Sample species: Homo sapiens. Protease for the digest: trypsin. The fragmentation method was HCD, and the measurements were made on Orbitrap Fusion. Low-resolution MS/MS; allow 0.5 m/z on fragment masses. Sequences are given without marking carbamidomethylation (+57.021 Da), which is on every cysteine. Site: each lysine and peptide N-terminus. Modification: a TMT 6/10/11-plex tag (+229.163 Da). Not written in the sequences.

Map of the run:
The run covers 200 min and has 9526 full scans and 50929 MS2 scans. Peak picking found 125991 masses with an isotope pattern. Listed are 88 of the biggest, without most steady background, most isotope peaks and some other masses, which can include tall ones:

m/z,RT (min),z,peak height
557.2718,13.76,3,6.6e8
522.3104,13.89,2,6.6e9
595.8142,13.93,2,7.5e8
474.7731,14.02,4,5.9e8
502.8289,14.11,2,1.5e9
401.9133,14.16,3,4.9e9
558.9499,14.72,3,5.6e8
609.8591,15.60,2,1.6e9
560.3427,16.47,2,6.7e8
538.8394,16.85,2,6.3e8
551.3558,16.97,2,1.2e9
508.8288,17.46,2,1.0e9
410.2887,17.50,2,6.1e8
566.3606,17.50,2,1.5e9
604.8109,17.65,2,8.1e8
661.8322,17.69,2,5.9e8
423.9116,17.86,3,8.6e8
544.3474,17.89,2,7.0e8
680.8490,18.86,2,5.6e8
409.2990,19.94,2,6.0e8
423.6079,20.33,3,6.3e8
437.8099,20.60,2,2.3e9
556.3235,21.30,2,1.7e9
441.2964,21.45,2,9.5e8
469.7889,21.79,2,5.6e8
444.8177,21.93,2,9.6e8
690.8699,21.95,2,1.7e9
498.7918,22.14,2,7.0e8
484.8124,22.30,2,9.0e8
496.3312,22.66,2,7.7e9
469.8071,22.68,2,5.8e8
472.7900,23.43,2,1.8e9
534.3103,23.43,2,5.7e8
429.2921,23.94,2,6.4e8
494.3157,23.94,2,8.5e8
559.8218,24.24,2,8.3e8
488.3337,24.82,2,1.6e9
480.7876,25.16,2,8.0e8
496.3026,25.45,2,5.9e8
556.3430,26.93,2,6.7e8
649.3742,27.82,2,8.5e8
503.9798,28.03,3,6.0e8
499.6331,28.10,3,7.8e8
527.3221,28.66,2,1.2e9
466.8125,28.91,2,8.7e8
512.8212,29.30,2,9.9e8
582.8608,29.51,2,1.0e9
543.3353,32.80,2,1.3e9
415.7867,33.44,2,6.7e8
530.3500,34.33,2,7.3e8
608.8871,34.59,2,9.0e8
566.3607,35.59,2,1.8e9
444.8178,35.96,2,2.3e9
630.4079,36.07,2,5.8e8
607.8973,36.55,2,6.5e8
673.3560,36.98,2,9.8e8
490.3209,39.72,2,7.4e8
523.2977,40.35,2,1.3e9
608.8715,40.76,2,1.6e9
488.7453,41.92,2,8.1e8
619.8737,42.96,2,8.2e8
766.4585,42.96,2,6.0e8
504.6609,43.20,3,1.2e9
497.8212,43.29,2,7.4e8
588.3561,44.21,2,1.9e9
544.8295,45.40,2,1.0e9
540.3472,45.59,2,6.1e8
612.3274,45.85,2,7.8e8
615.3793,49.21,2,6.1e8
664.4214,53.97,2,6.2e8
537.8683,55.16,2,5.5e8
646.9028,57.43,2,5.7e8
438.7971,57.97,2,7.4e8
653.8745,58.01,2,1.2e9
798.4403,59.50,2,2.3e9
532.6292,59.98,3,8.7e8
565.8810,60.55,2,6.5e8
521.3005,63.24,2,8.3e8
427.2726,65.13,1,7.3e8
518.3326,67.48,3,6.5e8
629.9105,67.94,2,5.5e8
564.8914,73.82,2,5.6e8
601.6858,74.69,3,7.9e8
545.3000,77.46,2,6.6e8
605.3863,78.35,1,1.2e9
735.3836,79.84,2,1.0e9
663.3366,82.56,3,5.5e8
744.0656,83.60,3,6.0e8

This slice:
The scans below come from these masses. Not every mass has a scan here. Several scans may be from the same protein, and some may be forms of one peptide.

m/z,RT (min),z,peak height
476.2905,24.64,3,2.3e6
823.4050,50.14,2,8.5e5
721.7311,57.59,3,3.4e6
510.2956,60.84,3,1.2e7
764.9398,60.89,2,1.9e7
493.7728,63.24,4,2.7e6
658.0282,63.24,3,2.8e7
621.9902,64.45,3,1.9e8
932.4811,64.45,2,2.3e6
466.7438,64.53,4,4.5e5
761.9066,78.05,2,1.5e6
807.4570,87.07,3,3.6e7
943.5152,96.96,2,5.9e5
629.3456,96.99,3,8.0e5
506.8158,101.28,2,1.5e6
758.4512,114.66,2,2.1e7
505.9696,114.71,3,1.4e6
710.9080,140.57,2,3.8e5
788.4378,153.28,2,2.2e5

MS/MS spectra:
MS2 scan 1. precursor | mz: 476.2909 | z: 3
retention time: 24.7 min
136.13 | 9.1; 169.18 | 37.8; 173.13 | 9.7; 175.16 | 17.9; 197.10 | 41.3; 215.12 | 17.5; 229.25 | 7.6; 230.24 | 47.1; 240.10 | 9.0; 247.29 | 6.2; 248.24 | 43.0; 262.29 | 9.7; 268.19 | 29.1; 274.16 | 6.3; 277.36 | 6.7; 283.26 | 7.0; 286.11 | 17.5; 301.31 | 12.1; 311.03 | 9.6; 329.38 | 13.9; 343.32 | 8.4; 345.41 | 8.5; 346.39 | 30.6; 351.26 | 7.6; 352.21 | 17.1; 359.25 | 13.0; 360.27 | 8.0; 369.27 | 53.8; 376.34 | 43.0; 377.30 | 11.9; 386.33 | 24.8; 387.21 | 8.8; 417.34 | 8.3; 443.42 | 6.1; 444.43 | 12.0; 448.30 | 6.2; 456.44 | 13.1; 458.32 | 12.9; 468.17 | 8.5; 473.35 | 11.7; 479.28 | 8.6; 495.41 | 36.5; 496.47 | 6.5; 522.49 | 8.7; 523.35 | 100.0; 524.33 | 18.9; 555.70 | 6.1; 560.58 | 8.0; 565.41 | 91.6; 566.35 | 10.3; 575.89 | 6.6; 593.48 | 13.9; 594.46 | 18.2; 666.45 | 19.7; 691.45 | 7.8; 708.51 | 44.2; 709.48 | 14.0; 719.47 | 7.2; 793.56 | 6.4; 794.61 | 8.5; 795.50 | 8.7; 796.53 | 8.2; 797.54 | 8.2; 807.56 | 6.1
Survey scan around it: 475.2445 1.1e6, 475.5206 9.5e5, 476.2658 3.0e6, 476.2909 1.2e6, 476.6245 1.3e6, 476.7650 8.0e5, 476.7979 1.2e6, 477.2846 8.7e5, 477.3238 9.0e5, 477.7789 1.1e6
Marked peaks: 376.34: y1+; 594.46: y3+; 708.51: y4+; 807.56: y5+; 329.38: b1+; 386.33: b2+; 311.03: b4++; 719.47: b5+; 417.34: b6++; 691.45: y4-NH3+; 351.26: b5-H2O++; 301.31: a1+; 495.41: a3+; 262.29: b3++ or y2++; 523.35: y2+ or b3+; 377.30: y1+ isotope; 387.21: b2+ isotope; 709.48: y4+ isotope
Peptide: VGHPVNAFK
Certainty: 0.99
Close rivals: none found

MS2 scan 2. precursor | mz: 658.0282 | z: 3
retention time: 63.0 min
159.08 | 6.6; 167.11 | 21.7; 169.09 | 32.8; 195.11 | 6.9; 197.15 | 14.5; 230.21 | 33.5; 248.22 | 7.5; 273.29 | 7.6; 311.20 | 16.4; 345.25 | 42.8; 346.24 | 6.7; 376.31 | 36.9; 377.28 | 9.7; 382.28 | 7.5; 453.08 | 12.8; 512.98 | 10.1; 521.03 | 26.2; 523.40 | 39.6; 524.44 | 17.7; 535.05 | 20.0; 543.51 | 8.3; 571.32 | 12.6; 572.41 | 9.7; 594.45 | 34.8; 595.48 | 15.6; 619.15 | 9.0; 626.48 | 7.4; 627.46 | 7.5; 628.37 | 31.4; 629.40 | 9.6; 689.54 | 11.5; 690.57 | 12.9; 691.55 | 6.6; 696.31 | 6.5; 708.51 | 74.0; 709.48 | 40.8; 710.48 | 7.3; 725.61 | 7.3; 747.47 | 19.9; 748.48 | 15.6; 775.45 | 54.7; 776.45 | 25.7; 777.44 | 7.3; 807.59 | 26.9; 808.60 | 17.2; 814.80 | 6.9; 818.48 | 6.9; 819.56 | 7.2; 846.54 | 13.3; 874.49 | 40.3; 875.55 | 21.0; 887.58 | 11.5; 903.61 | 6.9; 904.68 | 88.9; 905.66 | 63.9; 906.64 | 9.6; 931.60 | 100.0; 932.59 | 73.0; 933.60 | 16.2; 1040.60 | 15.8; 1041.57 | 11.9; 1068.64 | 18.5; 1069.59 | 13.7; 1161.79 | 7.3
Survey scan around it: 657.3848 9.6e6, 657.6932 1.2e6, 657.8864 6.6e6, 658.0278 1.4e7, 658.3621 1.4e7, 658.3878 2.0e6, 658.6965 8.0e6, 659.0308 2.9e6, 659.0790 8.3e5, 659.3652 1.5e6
Against scan 1, the neutral mass is about 545.21 Da heavier. Shared peaks include scan 1's y1+, y3+, y4+ and y5+. Shifted by that mass: scan 1's b1+ to 874.49 (b6+ here), b2+ to 931.60 (b7+ here).
Marked peaks: 376.31: y1+; 523.40: y2+; 594.45: y3+; 708.51: y4+; 807.59: y5+; 904.68: y6+; 453.08: y6++; 814.80: y13++; 345.25: b1+; 571.32: b3+; 628.37: b4+; 775.45: b5+; 874.49: b6+; 931.60: b7+; 1068.64: b8+; 535.05: b8++; 725.61: b12++; 887.58: y6-NH3+; 747.47: a5+; 846.54: a6+; 377.28: y1+ isotope; 524.44: y2+ isotope; 595.48: y3+ isotope; 629.40: b4+ isotope; 709.48: y4+ isotope; 776.45: b5+ isotope; 808.60: y5+ isotope; 875.55: b6+ isotope; 905.66: y6+ isotope; 932.59: b7+ isotope; 1069.59: b8+ isotope
Peptide: DPEGFVGHPVNAFK
Certainty: 0.99
Close rivals: none found

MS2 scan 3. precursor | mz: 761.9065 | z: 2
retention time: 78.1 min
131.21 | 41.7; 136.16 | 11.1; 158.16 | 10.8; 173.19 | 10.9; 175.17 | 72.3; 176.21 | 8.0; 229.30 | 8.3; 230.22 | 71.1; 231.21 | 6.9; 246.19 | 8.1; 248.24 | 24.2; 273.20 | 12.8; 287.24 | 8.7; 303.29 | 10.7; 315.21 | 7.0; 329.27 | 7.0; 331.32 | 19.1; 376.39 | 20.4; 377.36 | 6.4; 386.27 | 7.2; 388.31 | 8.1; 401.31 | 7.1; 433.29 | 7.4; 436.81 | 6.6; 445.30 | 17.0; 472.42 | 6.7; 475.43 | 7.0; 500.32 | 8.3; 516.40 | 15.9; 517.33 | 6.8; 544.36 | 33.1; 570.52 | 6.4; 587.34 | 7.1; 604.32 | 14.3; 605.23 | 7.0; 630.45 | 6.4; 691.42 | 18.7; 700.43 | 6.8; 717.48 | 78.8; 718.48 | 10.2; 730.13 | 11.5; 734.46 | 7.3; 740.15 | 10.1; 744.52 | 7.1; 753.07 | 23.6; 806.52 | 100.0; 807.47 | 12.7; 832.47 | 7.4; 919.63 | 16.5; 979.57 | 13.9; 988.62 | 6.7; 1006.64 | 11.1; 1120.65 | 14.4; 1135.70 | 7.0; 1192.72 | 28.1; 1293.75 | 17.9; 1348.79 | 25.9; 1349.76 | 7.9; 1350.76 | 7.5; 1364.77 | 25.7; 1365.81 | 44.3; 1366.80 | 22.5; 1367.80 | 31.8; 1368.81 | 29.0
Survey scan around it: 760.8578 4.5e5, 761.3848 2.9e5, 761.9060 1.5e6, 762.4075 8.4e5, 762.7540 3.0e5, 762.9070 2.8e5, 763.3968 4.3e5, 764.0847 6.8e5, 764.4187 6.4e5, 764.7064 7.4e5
Marked peaks: 175.17: y1+; 517.33: y4+; 604.32: y5+; 717.48: y6+; 832.47: y7+; 979.57: y8+; 1135.70: y10+; 1192.72: y11+; 331.32: b1+; 388.31: b2+; 445.30: b3+; 544.36: b4+; 691.42: b5+; 806.52: b6+; 919.63: b7+; 1006.64: b8+; 1120.65: b9+; 1348.79: b11+; 158.16: y1-NH3+; 273.20: y2-NH3+; 386.27: y3-NH3+; 500.32: y4-NH3+; 587.34: y5-NH3+; 700.43: y6-NH3+; 988.62: b8-H2O+; 303.29: a1+; 516.40: a4+; 753.07: precursor-H2O++; 605.23: y5+ isotope; 718.48: y6+ isotope; 807.47: b6+ isotope; 1349.76: b11+ isotope
Peptide: TGGVFDISNLDR
Certainty: 0.99
Close rivals: none found

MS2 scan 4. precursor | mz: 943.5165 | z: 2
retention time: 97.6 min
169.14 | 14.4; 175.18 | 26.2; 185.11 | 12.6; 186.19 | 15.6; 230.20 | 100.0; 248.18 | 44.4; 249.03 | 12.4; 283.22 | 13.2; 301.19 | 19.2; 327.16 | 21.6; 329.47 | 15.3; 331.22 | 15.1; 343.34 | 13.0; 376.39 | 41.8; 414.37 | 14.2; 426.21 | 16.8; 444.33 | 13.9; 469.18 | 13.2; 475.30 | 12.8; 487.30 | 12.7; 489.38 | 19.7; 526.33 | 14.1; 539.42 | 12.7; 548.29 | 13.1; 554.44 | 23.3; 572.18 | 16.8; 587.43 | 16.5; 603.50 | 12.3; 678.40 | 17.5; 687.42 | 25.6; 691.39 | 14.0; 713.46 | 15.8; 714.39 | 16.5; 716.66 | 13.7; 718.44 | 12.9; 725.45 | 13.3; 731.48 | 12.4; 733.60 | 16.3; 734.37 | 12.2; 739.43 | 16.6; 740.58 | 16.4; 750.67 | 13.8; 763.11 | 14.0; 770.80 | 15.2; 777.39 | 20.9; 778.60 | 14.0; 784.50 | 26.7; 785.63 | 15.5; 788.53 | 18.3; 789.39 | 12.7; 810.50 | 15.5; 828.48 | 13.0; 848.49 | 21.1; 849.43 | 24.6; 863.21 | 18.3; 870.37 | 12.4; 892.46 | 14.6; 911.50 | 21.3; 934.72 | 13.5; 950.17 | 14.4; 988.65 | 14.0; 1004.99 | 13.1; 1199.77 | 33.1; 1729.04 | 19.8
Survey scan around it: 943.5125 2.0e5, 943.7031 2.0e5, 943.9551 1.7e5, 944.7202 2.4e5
Marked peaks: 175.18: y1+; 713.46: y5+; 784.50: y6+; 1199.77: y10+; 331.22: b1+; 444.33: b2+; 687.42: b4+; 788.53: b5+; 988.65: b7+; 554.44: b3-H2O+; 934.72: precursor-H2O++; 785.63: y6+ isotope
Peptide: TLQDTLSNAVIYYR
Certainty: 0.99
Close rivals: none found

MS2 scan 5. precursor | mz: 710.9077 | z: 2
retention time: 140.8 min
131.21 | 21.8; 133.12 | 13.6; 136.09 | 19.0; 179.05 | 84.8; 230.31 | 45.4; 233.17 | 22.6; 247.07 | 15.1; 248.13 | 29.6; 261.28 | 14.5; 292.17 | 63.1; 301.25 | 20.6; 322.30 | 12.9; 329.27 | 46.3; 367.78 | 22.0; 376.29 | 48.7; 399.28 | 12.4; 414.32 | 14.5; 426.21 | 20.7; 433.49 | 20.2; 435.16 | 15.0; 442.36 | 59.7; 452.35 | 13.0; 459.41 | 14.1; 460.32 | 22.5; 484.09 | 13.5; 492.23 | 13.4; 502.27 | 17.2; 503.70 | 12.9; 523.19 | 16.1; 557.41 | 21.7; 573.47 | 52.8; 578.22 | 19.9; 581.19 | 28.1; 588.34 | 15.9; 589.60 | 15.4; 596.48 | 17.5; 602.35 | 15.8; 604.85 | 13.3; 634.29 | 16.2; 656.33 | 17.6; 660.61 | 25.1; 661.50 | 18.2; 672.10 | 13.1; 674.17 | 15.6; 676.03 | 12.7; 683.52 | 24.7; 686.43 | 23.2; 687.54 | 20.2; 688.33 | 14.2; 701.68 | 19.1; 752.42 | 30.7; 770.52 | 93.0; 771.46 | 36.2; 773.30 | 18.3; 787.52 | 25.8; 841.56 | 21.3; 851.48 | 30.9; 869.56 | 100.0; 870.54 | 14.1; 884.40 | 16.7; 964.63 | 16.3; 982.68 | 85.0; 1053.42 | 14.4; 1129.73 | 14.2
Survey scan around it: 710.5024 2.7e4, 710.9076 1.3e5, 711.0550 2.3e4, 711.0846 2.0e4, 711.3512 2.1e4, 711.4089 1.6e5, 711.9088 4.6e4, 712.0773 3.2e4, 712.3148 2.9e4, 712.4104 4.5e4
Marked peaks: 179.05: y1+; 292.17: y2+; 329.27: b1+; 442.36: b2+; 596.48: b4+; 683.52: b5+; 770.52: b6+; 869.56: b7+; 982.68: b8+; 1129.73: b9+; 752.42: b6-H2O+; 851.48: b7-H2O+; 964.63: b8-H2O+; 301.25: a1+; 414.32: a2+; 841.56: a7+; 771.46: b6+ isotope; 870.54: b7+ isotope
Peptide: VLPGSSVLFLC
Certainty: 0.99
Close rivals: none found

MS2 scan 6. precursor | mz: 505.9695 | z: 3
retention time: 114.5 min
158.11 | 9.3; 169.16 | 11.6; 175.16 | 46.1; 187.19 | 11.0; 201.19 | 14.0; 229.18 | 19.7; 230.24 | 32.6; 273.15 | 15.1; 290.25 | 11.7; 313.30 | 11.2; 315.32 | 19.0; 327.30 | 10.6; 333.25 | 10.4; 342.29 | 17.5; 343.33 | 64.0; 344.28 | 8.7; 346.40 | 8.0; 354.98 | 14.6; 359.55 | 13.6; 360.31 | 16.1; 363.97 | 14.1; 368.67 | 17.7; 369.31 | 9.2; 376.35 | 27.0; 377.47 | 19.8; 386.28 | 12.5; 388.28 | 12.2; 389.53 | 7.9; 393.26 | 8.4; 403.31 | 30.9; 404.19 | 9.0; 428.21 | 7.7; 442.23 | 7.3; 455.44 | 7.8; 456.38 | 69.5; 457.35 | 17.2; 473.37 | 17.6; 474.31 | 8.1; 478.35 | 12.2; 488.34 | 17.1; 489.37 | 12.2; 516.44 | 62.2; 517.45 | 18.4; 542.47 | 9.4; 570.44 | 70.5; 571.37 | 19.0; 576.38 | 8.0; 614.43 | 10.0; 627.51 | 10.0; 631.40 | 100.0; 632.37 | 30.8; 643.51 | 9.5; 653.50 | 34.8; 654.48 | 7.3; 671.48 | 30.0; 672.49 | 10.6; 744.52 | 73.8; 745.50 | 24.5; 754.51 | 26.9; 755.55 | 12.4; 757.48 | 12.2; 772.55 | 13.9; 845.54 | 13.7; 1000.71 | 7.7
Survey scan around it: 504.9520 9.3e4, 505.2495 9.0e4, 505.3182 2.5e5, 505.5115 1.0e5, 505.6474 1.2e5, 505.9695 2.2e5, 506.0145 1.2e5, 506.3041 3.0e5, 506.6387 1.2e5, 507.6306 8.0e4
Marked peaks: 175.16: y1+; 290.25: y2+; 403.31: y3+; 516.44: y4+; 631.40: y5+; 744.52: y6+; 845.54: y7+; 343.33: b1+; 456.38: b2+; 570.44: b3+; 772.55: b5+; 1000.71: b7+; 158.11: y1-NH3+; 273.15: y2-NH3+; 386.28: y3-NH3+; 653.50: b4-H2O+; 754.51: b5-H2O+; 315.32: a1+; 542.47: a3+; 643.51: a4+; 671.48: b4+ or b10++; 404.19: y3+ isotope; 457.35: b2+ isotope; 517.45: y4+ isotope; 571.37: b3+ isotope; 632.37: y5+ isotope; 745.50: y6+ isotope; 755.55: b5-H2O+ isotope
Peptide: ILNTTLDLLDR
Certainty: 0.99
Close rivals: none found

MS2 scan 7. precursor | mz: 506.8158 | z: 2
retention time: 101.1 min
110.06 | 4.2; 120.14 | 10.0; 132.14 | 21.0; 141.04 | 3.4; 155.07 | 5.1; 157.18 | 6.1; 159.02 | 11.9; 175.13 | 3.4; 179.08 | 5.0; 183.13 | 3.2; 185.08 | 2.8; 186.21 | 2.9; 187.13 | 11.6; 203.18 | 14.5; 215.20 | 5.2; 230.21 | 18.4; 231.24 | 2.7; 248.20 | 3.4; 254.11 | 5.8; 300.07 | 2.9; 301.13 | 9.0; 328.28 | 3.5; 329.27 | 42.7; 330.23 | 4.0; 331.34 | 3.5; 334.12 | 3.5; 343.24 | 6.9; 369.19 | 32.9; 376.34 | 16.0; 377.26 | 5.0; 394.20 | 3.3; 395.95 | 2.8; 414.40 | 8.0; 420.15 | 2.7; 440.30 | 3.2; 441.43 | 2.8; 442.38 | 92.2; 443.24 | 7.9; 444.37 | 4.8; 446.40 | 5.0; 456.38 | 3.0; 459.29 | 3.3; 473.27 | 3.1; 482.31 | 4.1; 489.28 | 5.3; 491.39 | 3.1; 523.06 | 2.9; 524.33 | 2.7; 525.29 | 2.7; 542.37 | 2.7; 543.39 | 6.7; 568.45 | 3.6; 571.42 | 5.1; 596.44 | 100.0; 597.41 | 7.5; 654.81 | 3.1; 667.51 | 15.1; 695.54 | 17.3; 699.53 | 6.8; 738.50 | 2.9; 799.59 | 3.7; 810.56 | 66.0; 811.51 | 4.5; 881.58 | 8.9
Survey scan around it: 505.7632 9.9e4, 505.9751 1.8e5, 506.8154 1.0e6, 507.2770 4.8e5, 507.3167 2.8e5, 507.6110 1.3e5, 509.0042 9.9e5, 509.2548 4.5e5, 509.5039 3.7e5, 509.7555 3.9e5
Marked peaks: 132.14: y1+; 203.18: y2+; 571.42: y6+; 329.27: b1+; 442.38: b2+; 596.44: b4+; 695.54: b5+; 810.56: b6+; 881.58: b7+; 456.38: y5-H2O+; 414.40: a2+; 568.45: a4+; 667.51: a5+; 301.13: y3-NH3+ or a1+; 443.24: b2+ isotope; 597.41: b4+ isotope; 811.51: b6+ isotope
Peptide: VLPGVDAL
Certainty: 0.99
Close rivals: none found

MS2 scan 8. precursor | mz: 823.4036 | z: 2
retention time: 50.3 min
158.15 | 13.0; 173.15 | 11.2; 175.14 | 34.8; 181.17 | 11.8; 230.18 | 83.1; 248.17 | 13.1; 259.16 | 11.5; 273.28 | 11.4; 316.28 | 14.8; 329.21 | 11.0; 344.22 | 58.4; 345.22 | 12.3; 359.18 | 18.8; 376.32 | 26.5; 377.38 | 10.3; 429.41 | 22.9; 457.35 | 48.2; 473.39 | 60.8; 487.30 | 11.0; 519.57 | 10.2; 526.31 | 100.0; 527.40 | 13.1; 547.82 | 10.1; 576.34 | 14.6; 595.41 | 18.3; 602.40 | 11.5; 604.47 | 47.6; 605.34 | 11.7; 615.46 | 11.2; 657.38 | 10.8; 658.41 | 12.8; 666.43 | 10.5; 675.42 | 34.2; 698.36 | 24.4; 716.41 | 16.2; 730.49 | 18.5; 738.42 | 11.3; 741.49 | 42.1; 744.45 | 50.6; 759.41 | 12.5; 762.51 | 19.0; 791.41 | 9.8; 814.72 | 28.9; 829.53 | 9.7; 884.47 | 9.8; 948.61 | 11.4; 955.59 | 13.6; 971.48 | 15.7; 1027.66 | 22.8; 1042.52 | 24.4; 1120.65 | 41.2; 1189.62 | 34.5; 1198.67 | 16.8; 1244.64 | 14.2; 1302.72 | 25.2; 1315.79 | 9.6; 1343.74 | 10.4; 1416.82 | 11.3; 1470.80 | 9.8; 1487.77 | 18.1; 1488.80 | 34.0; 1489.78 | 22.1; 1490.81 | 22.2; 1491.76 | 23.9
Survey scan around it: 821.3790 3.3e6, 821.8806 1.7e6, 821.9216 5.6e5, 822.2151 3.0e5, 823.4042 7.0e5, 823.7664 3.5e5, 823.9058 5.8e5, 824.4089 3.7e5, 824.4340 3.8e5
Marked peaks: 175.14: y1+; 526.31: y4+; 698.36: y6+; 884.47: y8+; 971.48: y9+; 1042.52: y10+; 1189.62: y11+; 595.41: y11++; 1302.72: y12+; 344.22: b1+; 457.35: b2+; 604.47: b3+; 675.42: b4+; 762.51: b5+; 948.61: b7+; 1120.65: b9+; 158.15: y1-NH3+; 259.16: y2-NH3+; 657.38: b4-H2O+; 658.41: b4-NH3+; 744.45: b5-H2O+; 316.28: a1+; 429.41: a2+; 576.34: a3+; 814.72: precursor-H2O++; 527.40: y4+ isotope; 605.34: b3+ isotope
Peptide: NLFASGEGDYSTR
Certainty: 0.99
Close rivals: none found

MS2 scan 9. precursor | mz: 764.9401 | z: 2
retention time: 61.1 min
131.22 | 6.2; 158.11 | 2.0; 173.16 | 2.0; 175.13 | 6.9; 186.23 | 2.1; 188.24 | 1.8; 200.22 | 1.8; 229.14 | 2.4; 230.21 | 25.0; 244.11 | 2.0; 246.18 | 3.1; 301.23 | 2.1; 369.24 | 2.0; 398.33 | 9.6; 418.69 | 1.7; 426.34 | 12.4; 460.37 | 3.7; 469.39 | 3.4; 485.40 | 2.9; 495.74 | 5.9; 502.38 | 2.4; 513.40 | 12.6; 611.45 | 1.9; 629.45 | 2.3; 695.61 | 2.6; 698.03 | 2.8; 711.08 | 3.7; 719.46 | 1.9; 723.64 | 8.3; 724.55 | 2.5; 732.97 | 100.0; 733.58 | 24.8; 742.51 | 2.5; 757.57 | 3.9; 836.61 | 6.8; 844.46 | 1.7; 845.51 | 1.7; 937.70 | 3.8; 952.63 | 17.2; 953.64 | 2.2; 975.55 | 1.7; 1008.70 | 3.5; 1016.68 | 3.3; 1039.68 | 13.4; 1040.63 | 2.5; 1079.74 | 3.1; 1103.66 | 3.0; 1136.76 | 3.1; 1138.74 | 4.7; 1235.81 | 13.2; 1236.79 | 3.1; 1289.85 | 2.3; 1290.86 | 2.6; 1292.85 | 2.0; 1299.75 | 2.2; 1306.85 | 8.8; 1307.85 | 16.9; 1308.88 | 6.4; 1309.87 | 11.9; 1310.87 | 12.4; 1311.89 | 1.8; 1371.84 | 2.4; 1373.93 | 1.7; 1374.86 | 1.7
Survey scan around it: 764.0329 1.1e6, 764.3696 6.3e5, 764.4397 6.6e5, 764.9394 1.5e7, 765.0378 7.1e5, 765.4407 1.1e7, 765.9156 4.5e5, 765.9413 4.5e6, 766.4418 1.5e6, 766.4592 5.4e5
Marked peaks: 175.13: y1+; 246.18: y2+; 460.37: y9++; 1016.68: y10+; 1103.66: y11+; 426.34: b2+; 513.40: b3+; 723.64: b5+; 836.61: b6+; 937.70: b7+; 1008.70: b8+; 1079.74: b9+; 1136.76: b10+; 158.11: y1-NH3+; 229.14: y2-NH3+; 398.33: a2+; 485.40: a3+; 695.61: a5+; 724.55: b5+ isotope
Peptide: PVSPLLTAAGM[+15.9949]AR
Certainty: 0.99
Close rivals: none found

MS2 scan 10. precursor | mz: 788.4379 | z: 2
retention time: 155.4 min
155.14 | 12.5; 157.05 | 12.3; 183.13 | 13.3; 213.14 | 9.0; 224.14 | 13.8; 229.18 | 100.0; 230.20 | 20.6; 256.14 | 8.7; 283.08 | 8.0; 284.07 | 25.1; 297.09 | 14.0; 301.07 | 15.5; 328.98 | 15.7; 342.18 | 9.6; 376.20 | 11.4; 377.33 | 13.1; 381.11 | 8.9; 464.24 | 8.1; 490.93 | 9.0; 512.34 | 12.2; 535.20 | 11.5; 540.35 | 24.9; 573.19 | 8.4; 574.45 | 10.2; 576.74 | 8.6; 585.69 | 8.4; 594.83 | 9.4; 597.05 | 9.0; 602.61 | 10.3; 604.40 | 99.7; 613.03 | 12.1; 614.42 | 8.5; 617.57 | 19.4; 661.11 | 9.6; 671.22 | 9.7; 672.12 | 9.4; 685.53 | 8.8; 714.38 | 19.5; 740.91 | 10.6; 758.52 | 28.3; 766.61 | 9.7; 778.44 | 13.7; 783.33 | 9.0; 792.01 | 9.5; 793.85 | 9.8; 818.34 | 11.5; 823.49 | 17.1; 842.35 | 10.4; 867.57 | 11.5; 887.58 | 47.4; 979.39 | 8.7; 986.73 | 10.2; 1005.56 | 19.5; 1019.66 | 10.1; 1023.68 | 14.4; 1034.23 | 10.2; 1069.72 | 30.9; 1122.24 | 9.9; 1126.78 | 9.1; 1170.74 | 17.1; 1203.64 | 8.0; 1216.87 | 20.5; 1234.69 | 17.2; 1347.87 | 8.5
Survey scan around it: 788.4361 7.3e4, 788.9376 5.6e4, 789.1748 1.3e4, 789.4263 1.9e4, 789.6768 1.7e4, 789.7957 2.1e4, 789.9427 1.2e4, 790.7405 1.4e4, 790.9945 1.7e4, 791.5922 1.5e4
Marked peaks: 229.18: y2+; 342.18: y3+; 377.33: b1+; 604.40: b3+; 758.52: b5+; 887.58: b6+; 986.73: b7+; 1234.69: b9+; 1347.87: b10+; 1069.72: b8-H2O+
Peptide: M[+15.9949]NLPGEVTFLPL
Certainty: 0.99
Close rivals: none found

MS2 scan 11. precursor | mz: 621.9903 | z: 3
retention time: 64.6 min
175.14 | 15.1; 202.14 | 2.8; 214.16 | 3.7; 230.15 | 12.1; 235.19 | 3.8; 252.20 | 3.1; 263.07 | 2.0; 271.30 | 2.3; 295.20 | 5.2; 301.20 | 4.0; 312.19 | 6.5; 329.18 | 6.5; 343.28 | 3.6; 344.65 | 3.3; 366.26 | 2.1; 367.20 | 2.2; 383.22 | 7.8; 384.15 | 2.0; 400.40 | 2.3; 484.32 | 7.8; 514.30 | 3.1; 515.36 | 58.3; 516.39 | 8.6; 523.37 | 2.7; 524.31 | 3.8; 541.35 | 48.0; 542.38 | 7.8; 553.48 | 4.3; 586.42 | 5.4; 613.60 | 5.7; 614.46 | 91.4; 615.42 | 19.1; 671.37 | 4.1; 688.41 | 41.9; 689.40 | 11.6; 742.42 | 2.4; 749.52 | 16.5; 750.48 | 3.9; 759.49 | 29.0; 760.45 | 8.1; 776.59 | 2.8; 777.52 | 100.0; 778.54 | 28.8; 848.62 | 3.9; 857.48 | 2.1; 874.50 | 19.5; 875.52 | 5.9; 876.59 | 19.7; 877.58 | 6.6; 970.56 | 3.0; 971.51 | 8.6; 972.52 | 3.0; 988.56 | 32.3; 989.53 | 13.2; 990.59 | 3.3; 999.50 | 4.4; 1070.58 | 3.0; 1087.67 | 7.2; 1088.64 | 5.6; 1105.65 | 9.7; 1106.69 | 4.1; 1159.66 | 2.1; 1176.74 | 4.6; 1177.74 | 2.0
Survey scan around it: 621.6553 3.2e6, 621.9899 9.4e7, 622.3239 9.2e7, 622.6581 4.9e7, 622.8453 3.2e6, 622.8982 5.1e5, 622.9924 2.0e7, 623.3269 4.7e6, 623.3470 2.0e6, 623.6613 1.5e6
Marked peaks: 175.14: y1+; 312.19: y2+; 383.22: y3+; 484.32: y4+; 541.35: y5+; 271.30: y5++; 688.41: y6+; 759.49: y7+; 874.50: y8+; 988.56: y9+; 343.28: b1+; 400.40: b2+; 515.36: b3+; 614.46: b4+; 777.52: b5+; 876.59: b6+; 1105.65: b8+; 553.48: b8++; 1176.74: b9+; 295.20: y2-NH3+; 366.26: y3-NH3+; 523.37: y5-H2O+; 524.31: y5-NH3+; 671.37: y6-NH3+; 742.42: y7-NH3+; 857.48: y8-NH3+; 970.56: y9-H2O+; 971.51: y9-NH3+; 1070.58: y10-NH3+; 1159.66: b9-NH3+; 586.42: a4+; 749.52: a5+; 848.62: a6+; 384.15: y3+ isotope; 516.39: b3+ isotope; 542.38: y5+ isotope; 615.42: b4+ isotope; 689.40: y6+ isotope; 760.45: y7+ isotope; 778.54: b5+ isotope; 875.52: y8+ isotope; 877.58: b6+ isotope; 972.52: y9-NH3+ isotope; 989.53: y9+ isotope; 1106.69: b8+ isotope; 1177.74: b9+ isotope
Peptide: LGDVYVNDAFGTAHR
Certainty: 0.99
Close rivals: none found

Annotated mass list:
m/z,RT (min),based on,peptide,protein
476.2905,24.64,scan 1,VGHPVNAFK,P4HA1
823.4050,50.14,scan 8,NLFASGEGDYSTR,P4HA1
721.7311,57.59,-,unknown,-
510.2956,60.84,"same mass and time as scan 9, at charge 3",PVSPLLTAAGM[+15.9949]AR,CKMT1A
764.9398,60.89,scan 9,PVSPLLTAAGM[+15.9949]AR,CKMT1A
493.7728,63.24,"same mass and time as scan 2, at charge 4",DPEGFVGHPVNAFK,P4HA1
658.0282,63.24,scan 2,DPEGFVGHPVNAFK,P4HA1
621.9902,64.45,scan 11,LGDVYVNDAFGTAHR,PGK1 (or a close relative)
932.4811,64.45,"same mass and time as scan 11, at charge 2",LGDVYVNDAFGTAHR,PGK1 (or a close relative)
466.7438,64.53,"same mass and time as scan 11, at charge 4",LGDVYVNDAFGTAHR,PGK1 (or a close relative)
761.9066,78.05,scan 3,TGGVFDISNLDR,CKMT1A
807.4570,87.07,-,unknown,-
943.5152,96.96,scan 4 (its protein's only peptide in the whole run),TLQDTLSNAVIYYR,KBTBD4 (rests on one peptide)
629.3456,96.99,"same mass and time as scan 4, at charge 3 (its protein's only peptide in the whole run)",TLQDTLSNAVIYYR,KBTBD4 (rests on one peptide)
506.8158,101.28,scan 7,VLPGVDAL,PGK1
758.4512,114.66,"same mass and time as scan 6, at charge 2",ILNTTLDLLDR,ISOC2
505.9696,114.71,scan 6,ILNTTLDLLDR,ISOC2
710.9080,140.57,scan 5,VLPGSSVLFLC,ISOC2
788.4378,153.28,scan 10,M[+15.9949]NLPGEVTFLPL,SMC3

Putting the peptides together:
- Scans 1, 2 and 8: 3 peptides of Prolyl 4-hydroxylase subunit alpha-1 (P4HA1, P13674). These scans cover residues 73-86 and 487-499 of its 534 residues.
- Scans 3 and 9: 2 peptides of Creatine kinase U-type, mitochondrial (CKMT1A, P12532). These scans cover residues 230-242 and 363-374 of its 417 residues.
- Scans 5 and 6: 2 peptides of Isochorismatase domain-containing protein 2 (ISOC2, Q96AB3). These scans cover residues 11-21 and 115-125 of its 205 residues.
- Scans 7 and 11: 2 peptides of Phosphoglycerate kinase 1 (PGK1, P00558). These scans cover residues 157-171 and 407-414 of its 417 residues. 1 of the peptides could also come from a close relative.